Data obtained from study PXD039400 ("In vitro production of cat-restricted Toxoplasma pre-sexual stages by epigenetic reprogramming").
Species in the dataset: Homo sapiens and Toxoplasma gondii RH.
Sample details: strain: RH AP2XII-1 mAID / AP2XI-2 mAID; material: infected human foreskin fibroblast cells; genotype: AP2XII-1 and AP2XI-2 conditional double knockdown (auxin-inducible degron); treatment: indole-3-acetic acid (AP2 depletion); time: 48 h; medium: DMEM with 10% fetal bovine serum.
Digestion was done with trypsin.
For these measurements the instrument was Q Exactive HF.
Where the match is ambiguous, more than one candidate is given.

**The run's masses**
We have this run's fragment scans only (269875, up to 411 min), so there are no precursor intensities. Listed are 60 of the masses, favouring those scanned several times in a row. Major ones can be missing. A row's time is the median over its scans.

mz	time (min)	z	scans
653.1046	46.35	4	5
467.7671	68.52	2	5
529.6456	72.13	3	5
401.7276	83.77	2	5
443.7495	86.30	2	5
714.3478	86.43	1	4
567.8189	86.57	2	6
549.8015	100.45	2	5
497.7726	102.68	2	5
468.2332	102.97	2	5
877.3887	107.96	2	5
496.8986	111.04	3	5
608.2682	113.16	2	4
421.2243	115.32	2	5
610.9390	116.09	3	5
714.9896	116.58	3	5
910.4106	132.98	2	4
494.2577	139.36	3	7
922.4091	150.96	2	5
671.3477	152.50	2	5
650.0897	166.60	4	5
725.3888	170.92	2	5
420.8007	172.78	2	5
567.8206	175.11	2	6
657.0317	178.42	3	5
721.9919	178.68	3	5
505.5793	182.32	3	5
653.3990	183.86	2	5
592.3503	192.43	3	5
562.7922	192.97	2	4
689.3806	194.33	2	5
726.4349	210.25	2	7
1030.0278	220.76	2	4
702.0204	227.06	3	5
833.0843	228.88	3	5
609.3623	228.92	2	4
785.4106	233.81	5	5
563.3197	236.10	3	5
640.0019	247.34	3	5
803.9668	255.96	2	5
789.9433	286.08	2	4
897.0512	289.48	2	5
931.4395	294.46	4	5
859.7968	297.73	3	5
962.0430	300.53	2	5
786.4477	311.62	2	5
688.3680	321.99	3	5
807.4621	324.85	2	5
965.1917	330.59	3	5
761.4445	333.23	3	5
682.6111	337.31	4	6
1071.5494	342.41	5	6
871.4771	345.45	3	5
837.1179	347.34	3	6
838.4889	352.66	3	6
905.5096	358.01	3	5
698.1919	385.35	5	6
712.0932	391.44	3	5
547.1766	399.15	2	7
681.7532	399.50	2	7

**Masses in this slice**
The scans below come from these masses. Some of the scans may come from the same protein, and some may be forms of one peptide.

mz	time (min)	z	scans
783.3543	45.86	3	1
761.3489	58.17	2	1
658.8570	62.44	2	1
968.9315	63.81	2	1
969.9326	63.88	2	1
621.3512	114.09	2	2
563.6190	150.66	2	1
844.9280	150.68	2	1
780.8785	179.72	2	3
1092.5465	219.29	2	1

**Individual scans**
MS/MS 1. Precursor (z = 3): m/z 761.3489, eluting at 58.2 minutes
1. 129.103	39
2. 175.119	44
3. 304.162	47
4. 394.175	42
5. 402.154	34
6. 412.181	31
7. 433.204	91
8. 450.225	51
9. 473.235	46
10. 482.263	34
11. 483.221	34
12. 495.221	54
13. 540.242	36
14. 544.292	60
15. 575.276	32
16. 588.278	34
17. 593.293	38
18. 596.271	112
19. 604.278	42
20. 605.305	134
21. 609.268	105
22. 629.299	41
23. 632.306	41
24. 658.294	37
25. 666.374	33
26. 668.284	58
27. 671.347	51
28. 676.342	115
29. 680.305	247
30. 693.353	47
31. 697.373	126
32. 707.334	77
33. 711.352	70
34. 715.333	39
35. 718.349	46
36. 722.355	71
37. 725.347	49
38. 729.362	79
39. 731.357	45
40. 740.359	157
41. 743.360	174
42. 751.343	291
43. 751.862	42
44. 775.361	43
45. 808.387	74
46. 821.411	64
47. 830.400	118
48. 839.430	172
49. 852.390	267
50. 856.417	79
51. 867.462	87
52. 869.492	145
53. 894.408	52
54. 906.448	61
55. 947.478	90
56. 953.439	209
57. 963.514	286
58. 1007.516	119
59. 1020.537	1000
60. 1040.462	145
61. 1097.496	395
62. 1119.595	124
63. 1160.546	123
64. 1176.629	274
Fragment annotation: y1-H2O+ 129.10, y3+ 394.18, y4+ 495.22, y11-H2O++ 540.24, b5-H2O+ 575.28, b5+ 593.29, y12-H2O++ 604.28, y5+ 609.27, y6+ 680.31, b13++ 715.33, b6-H2O+ 722.36, b6+ 740.36, y7+ 751.34, b7-H2O+ 821.41, b7+ 839.43, y8+ 852.39, y9+ 953.44, y10+ 1040.46, y11+ 1097.50
Potential peptides:
* TDKTFFVGC[+57.0215]QGSTTAANTSC[+57.0215]K selected as M+1 - 0.99
From: SAG-related sequence SRS12A (TGRH88_020910, Q1JSB6, Toxoplasma gondii)

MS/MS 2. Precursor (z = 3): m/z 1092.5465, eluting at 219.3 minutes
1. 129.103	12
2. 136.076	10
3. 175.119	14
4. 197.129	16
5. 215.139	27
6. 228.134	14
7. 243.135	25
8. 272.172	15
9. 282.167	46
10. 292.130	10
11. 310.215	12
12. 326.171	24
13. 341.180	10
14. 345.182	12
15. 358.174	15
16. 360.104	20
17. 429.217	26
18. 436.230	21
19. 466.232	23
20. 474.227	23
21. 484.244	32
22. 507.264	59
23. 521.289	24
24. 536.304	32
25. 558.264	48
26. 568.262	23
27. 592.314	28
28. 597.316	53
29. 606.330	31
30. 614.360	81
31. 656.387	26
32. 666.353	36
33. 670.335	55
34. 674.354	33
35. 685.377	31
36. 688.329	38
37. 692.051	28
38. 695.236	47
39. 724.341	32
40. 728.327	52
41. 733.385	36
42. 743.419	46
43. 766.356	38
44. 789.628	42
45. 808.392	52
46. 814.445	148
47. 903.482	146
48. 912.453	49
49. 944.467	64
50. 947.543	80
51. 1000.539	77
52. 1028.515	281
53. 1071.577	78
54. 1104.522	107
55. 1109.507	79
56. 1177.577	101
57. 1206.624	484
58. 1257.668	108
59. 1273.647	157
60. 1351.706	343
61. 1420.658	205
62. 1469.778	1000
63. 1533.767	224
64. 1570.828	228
Fragment annotation: y1+ 175.12, internal PV 197.13, a2+ 215.14, b2+ 243.14, y2+ 272.17, internal PID 326.17, internal DDE 360.10, internal PIDSA 484.24, y11++ 536.30, b5-H2O+ 568.26, y6+ 656.39, y7+ 743.42, y8+ 814.45, y10+ 1000.54, y11+ 1071.58, y25++ 1206.62, y13+ 1273.65, y15+ 1469.78, y16+ 1570.83
Potential peptides:
* ELLDDEFPIDSALSSATPVSDASVASGAQKPR selected as M+2 - 0.90
From: PHD-finger domain-containing protein (BN1205_062320, V4YRE6, Toxoplasma gondii)

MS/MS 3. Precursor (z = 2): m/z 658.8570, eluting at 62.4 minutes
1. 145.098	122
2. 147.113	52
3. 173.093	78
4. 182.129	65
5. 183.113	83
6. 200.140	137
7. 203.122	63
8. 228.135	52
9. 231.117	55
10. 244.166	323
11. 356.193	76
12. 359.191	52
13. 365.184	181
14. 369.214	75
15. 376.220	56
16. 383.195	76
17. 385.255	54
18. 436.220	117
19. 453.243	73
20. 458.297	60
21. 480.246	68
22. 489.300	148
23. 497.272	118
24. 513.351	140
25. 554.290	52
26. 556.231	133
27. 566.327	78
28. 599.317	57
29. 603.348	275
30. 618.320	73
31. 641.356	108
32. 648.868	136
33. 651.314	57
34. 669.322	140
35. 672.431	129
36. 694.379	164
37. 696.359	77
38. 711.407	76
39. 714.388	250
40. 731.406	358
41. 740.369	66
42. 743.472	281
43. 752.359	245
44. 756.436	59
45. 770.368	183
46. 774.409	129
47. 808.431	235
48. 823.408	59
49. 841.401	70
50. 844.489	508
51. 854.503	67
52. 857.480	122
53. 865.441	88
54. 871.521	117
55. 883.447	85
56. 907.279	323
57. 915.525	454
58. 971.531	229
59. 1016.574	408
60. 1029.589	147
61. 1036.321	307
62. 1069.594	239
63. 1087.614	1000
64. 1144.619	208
Fragment annotation: a2+ 145.10, y1+ 147.11, b2+ 173.09, y2+ 244.17, y4+ 458.30, b6-H2O+ 556.23, y12-H2O++ 599.32, y6+ 672.43, y7+ 743.47, b9-H2O+ 841.40, y8-NH3+ 854.50, y8+ 871.52, y10+ 1029.59, y11+ 1144.62
Potential peptides:
* TADGTQATLTIPK - 0.99
From: SAG-related sequence SRS12A (TGRH88_020910, Q1JSB6, Toxoplasma gondii)
Likely co-fragmented peptide: QVATALQNLQTK (2+), giving b2+ 228.14, y3+ 376.22, y4+ 489.30, y5+ 603.35, y6+ 731.41, y7+ 844.49, y8+ 915.53, y9+ 1016.57, y10+ 1087.61

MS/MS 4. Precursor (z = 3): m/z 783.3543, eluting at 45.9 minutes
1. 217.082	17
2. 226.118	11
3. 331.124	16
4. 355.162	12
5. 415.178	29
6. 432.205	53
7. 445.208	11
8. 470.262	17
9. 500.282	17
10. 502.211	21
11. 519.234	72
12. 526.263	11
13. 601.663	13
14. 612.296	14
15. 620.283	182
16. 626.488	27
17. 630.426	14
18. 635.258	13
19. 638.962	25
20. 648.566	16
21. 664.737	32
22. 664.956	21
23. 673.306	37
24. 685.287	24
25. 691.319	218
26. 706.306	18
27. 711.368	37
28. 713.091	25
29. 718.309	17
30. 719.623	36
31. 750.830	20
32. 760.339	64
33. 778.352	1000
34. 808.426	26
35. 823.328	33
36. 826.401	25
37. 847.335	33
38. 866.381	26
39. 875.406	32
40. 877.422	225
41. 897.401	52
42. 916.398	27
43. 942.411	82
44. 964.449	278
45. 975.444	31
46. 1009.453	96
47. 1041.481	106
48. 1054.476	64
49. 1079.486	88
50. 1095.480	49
Fragment annotation: b2+ 217.08, internal PQ 226.12, b3+ 331.12, internal PQE 355.16, y3-NH3+ 415.18, y3+ 432.21, y4-NH3+ 502.21, y4+ 519.23, internal PQEKE 612.30, y5+ 620.28, y6-H2O+ 673.31, b6+ 685.29, y6+ 691.32, internal PQEKEV 711.37, y7-H2O+ 760.34, y7+ 778.35, y8+ 877.42, b8+ 942.41, y9+ 964.45, y18++ 1009.45, b9+ 1041.48, y10+ 1079.49
Potential peptides:
* TDNPQEKEVNNDSVSATSPC[+57.0215]R - 0.99
From: SAG-related sequence SRS12A (TGRH88_020910, Q1JSB6, Toxoplasma gondii)

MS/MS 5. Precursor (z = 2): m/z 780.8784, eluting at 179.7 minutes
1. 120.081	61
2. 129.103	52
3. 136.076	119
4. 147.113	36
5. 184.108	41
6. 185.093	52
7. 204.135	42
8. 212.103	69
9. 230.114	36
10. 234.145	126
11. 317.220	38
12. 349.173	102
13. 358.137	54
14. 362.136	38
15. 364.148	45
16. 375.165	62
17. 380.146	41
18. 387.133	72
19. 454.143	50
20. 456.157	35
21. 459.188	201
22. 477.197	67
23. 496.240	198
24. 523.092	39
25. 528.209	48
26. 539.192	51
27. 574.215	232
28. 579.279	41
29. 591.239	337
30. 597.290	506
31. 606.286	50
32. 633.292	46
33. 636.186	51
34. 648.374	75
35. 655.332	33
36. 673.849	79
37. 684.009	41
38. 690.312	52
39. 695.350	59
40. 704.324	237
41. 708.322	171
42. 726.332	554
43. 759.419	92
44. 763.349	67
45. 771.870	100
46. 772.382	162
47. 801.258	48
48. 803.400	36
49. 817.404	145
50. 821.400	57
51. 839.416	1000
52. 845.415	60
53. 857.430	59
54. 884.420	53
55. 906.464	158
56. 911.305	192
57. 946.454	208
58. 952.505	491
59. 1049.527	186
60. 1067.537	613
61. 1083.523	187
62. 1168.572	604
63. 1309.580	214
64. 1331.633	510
Fragment annotation: immonium F 120.08, y1-H2O+ 129.10, immonium Y 136.08, y1+ 147.11, b2-H2O+ 212.10, b2+ 230.11, y2+ 234.15, y3+ 349.17, internal YTD-H2O 362.14, internal TFD 364.15, b3-H2O+ 375.17, internal YTD 380.15, b4-NH3+ 477.20, y4+ 496.24, y5-H2O+ 579.28, b5-H2O+ 591.24, y5+ 597.29, b6-H2O+ 704.32, y6-H2O+ 708.32, y6+ 726.33, prec-H2O++ 771.87, b7-H2O+ 817.40, y7-H2O+ 821.40, y7+ 839.42, b8-H2O+ 946.45, y8+ 952.51, y9-H2O+ 1049.53, y9+ 1067.54, y10+ 1168.57, y11+ 1331.63
Potential peptides:
* QTYTDILETFDSK - 0.99
From: SAG-related sequence SRS12A (TGRH88_020910, Q1JSB6, Toxoplasma gondii)

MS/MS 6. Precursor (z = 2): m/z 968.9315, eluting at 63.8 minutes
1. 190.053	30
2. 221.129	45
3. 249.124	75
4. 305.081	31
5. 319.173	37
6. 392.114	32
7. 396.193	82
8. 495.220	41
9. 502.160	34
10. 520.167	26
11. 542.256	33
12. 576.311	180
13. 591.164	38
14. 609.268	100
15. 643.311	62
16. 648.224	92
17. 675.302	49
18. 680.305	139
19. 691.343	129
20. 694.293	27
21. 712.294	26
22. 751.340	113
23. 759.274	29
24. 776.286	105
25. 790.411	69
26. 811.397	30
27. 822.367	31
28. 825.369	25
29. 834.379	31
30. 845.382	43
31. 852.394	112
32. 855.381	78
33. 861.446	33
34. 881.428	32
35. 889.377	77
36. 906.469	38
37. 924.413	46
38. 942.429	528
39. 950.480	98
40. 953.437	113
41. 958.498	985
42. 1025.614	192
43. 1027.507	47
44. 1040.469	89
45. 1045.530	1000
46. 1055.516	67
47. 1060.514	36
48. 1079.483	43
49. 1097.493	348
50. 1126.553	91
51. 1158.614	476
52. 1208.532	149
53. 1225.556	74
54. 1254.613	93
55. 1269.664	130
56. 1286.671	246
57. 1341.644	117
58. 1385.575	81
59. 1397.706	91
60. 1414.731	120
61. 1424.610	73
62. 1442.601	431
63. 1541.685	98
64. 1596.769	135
Fragment annotation: a2+ 221.13, b2+ 249.12, b3+ 396.19, y4+ 495.22, y5+ 609.27, y6+ 680.31, y7+ 751.34, b7-H2O+ 822.37, y8-H2O+ 834.38, y8+ 852.39, y9+ 953.44, y10+ 1040.47, y11-H2O+ 1079.48, y11+ 1097.49, y12-NH3+ 1208.53, y12+ 1225.56, y13+ 1385.58, y14+ 1442.60, y15+ 1541.69
Potential peptides:
* TFFVGC[+57.0215]QGSTTAANTSC[+57.0215]K - 0.99
From: SAG-related sequence SRS12A (TGRH88_020910, Q1JSB6, Toxoplasma gondii)

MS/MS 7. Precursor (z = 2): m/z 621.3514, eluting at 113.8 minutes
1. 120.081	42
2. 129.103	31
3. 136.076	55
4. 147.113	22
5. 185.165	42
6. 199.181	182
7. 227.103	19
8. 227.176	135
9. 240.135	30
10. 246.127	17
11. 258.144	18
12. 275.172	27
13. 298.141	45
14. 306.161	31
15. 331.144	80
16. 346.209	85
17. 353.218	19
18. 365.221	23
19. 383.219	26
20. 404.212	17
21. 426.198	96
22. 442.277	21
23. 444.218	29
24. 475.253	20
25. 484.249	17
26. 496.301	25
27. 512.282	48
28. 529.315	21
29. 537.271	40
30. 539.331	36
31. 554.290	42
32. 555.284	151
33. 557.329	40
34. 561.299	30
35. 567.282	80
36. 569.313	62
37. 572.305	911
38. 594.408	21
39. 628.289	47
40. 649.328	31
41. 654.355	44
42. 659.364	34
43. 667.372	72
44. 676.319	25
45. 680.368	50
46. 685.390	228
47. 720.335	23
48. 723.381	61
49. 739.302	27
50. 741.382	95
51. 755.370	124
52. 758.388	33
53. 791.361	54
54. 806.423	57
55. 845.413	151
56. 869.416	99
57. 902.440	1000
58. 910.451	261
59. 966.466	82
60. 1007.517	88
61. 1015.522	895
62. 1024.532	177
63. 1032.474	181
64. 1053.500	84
Fragment annotation: y1-H2O+ 129.10, y1+ 147.11, a2+ 199.18, internal PE 227.10, b2+ 227.18, y2-NH3+ 258.14, y2+ 275.17, internal PEA 298.14, internal LGC[+57.0215] 331.14, y3+ 346.21, internal PEAQ 426.20, y4+ 475.25, y5-H2O+ 554.29, y5-NH3+ 555.28, y5+ 572.31, y6-H2O+ 667.37, y6+ 685.39, y7+ 845.41, y8+ 902.44, y9+ 1015.52
Potential peptides:
* LLLGC[+57.0215]LPEAQK - 0.99
From: SAG-related sequence SRS12A (TGRH88_020910, Q1JSB6, Toxoplasma gondii)

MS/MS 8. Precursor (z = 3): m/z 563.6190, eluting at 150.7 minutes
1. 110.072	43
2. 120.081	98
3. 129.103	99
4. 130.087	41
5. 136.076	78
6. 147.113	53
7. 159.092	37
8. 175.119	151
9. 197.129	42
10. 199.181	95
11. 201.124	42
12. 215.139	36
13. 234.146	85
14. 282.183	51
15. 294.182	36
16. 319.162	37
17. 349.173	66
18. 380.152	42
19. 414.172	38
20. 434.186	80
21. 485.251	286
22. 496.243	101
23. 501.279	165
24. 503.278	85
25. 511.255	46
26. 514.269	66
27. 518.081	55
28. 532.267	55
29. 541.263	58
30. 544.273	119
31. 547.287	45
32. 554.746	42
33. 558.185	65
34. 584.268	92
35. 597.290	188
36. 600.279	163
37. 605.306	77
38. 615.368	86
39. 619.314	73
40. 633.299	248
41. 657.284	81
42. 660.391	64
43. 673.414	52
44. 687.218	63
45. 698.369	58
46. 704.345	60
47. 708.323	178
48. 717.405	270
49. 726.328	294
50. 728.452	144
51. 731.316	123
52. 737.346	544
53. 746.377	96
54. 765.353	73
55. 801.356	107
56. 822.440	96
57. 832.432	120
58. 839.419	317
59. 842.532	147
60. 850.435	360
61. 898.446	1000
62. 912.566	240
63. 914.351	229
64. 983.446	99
Compared with scan 5, this peptide measures about 128.09 Da heavier. The peaks in common include that scan's y1+, y2+, y3+, y4+, y5+, y6+ and y7+.
Fragment annotation: immonium F 120.08, y1-H2O+ 129.10, y1-NH3+ 130.09, immonium Y 136.08, y1+ 147.11, y2+ 234.15, y3+ 349.17, y4+ 496.24, y5+ 597.29, y6-H2O+ 708.32, y6+ 726.33, b6+ 737.35, a7+ 822.44, y7+ 839.42, b7+ 850.44
Potential peptides:
* KQTYTDILETFDSK - 0.99
From: SAG-related sequence SRS12A (TGRH88_020910, Q1JSB6, Toxoplasma gondii)

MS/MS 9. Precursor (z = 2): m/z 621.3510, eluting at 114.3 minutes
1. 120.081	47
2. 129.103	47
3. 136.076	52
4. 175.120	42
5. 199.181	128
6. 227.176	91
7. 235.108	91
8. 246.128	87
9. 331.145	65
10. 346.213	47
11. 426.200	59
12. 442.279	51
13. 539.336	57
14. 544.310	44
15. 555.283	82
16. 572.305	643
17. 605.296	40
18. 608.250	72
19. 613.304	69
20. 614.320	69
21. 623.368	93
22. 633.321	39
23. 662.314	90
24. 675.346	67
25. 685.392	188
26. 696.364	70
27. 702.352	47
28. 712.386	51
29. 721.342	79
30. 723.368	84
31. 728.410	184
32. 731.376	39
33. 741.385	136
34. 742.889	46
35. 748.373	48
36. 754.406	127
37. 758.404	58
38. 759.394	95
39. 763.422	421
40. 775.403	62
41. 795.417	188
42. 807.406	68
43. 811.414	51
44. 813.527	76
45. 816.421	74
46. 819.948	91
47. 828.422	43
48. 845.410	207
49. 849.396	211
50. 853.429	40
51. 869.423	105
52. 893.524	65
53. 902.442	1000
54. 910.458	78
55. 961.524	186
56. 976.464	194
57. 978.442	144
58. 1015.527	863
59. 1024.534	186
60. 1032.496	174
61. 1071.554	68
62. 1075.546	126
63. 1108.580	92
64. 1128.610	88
The same precursor as scan 7. The peaks in common include scan 7's b2+, y3+, y5+, y6+, y8+ and y9+.
Fragment annotation: y1-H2O+ 129.10, a2+ 199.18, b2+ 227.18, internal LGC[+57.0215] 331.15, y3+ 346.21, internal PEAQ 426.20, y5-NH3+ 555.28, y5+ 572.31, y6+ 685.39, y8+ 902.44, y9+ 1015.53, y10+ 1128.61
Potential peptides:
* LLLGC[+57.0215]LPEAQK - 0.99
From: SAG-related sequence SRS12A (TGRH88_020910, Q1JSB6, Toxoplasma gondii)

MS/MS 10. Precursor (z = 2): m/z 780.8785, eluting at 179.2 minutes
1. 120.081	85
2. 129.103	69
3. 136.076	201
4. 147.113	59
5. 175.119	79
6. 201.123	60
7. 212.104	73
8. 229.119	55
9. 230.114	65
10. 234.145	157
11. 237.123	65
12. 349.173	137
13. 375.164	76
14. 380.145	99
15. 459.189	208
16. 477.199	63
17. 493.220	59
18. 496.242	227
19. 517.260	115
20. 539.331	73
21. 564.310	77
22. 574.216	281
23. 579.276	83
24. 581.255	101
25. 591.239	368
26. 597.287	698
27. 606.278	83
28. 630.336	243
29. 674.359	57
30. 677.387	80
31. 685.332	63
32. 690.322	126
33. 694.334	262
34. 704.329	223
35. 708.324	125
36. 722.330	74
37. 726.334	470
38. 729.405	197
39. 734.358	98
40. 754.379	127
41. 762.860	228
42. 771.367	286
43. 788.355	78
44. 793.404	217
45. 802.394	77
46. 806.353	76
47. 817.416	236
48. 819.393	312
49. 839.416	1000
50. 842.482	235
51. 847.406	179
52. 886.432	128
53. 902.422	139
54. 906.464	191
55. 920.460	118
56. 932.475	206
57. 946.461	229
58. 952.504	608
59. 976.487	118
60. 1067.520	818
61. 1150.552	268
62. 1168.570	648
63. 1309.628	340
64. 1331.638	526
The same precursor as scan 5. The peaks in common include scan 5's y4+, y5+, y6+, y7+, y8+, y9+, y10+ and y11+.
Fragment annotation: immonium F 120.08, y1-H2O+ 129.10, immonium Y 136.08, y1+ 147.11, internal DI-CO 201.12, b2-H2O+ 212.10, internal DI 229.12, b2+ 230.11, y2+ 234.15, y3+ 349.17, b3-H2O+ 375.16, internal YTD 380.15, b4-NH3+ 477.20, y4+ 496.24, y5-H2O+ 579.28, b5-H2O+ 591.24, y5+ 597.29, b6-H2O+ 704.33, y6-H2O+ 708.32, b6+ 722.33, y6+ 726.33, b7-H2O+ 817.42, y7+ 839.42, b8-H2O+ 946.46, y8+ 952.50, y9+ 1067.52, y10+ 1168.57, y11+ 1331.64
Potential peptides:
* QTYTDILETFDSK - 0.99
From: SAG-related sequence SRS12A (TGRH88_020910, Q1JSB6, Toxoplasma gondii)

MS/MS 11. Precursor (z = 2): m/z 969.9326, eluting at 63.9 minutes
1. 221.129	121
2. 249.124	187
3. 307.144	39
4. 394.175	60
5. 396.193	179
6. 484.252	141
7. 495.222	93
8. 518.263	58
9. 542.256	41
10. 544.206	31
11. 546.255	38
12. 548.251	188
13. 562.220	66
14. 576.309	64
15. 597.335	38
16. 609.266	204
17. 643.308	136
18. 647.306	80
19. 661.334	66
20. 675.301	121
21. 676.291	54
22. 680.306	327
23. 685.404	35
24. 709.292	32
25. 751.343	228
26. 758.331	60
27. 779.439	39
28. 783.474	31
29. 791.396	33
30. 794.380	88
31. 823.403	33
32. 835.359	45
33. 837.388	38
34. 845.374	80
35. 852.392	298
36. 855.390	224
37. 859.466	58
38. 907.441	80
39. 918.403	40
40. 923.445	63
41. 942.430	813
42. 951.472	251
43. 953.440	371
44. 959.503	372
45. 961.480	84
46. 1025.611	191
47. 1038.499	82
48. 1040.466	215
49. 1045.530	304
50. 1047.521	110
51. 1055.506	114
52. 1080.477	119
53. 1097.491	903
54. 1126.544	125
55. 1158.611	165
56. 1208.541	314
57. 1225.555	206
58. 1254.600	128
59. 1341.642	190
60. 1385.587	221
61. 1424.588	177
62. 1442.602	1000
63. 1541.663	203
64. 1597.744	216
Fragment annotation: a2+ 221.13, b2+ 249.12, y2+ 307.14, y3+ 394.18, b3+ 396.19, y4+ 495.22, y5+ 609.27, y6+ 680.31, y7+ 751.34, y8-NH3+ 835.36, y8+ 852.39, y17++ 918.40, y9+ 953.44, y10+ 1040.47, y11-NH3+ 1080.48, y11+ 1097.49, y12-NH3+ 1208.54, y12+ 1225.56, y13+ 1385.59, y14-H2O+ 1424.59, y14+ 1442.60, y15+ 1541.66
Potential peptides:
* TFFVGC[+57.0215]QGSTTAANTSC[+57.0215]K selected as M+2 - 0.99
From: SAG-related sequence SRS12A (TGRH88_020910, Q1JSB6, Toxoplasma gondii)

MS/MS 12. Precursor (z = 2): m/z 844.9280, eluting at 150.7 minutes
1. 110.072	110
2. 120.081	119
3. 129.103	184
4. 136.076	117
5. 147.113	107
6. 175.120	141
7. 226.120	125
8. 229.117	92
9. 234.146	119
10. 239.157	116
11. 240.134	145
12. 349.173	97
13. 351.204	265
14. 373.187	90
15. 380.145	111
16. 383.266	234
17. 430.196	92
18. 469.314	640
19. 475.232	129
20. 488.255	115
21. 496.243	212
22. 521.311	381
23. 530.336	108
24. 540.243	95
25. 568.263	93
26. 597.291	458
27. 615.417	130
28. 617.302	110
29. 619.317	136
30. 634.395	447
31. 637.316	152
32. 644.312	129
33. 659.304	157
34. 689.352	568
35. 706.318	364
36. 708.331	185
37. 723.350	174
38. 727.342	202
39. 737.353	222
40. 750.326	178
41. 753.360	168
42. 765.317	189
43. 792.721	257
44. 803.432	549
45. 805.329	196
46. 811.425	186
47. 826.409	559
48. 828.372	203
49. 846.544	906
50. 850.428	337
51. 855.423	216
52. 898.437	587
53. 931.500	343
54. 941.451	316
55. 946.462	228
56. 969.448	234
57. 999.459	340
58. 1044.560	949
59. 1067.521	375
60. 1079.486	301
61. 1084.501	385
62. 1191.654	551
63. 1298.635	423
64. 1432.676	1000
The same neutral mass as scan 8, in a different charge state and at about the same time. The peaks in common include scan 8's b6+, b7+, y1+, y2+, y3+, y4+ and y5+.
Fragment annotation: immonium F 120.08, y1-H2O+ 129.10, immonium Y 136.08, y1+ 147.11, y2+ 234.15, b2-NH3+ 240.13, y3+ 349.17, internal YTD 380.15, y4+ 496.24, y5+ 597.29, y6-H2O+ 708.33, b6+ 737.35, b7+ 850.43, y9+ 1067.52, y12+ 1432.68
Potential peptides:
* KQTYTDILETFDSK - 0.99
From: SAG-related sequence SRS12A (TGRH88_020910, Q1JSB6, Toxoplasma gondii)

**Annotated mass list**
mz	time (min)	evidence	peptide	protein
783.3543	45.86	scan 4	TDNPQEKEVNNDSVSATSPC[+57.0215]R	SAG-related sequence SRS12A (Q1JSB6)
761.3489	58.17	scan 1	TDKTFFVGC[+57.0215]QGSTTAANTSC[+57.0215]K selected as M+1	SAG-related sequence SRS12A (Q1JSB6)
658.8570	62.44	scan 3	TADGTQATLTIPK	SAG-related sequence SRS12A (Q1JSB6)
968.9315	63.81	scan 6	TFFVGC[+57.0215]QGSTTAANTSC[+57.0215]K	SAG-related sequence SRS12A (Q1JSB6)
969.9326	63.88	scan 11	TFFVGC[+57.0215]QGSTTAANTSC[+57.0215]K selected as M+2	SAG-related sequence SRS12A (Q1JSB6)
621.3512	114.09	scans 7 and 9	LLLGC[+57.0215]LPEAQK	SAG-related sequence SRS12A (Q1JSB6)
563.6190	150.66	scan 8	KQTYTDILETFDSK	SAG-related sequence SRS12A (Q1JSB6)
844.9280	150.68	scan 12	KQTYTDILETFDSK	SAG-related sequence SRS12A (Q1JSB6)
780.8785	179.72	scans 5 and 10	QTYTDILETFDSK	SAG-related sequence SRS12A (Q1JSB6)
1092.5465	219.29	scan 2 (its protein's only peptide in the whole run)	ELLDDEFPIDSALSSATPVSDASVASGAQKPR selected as M+2	PHD-finger domain-containing protein (V4YRE6) (rests on one peptide)

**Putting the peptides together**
- Scans 1, 3, 4, 5, 6, 7, 8, 9, 10, 11 and 12: 7 peptides of SAG-related sequence SRS12A (TGRH88_020910, Q1JSB6, Toxoplasma gondii). These scans cover residues 183-203, 277-290, 295-307 and 317-348 of its 386 residues.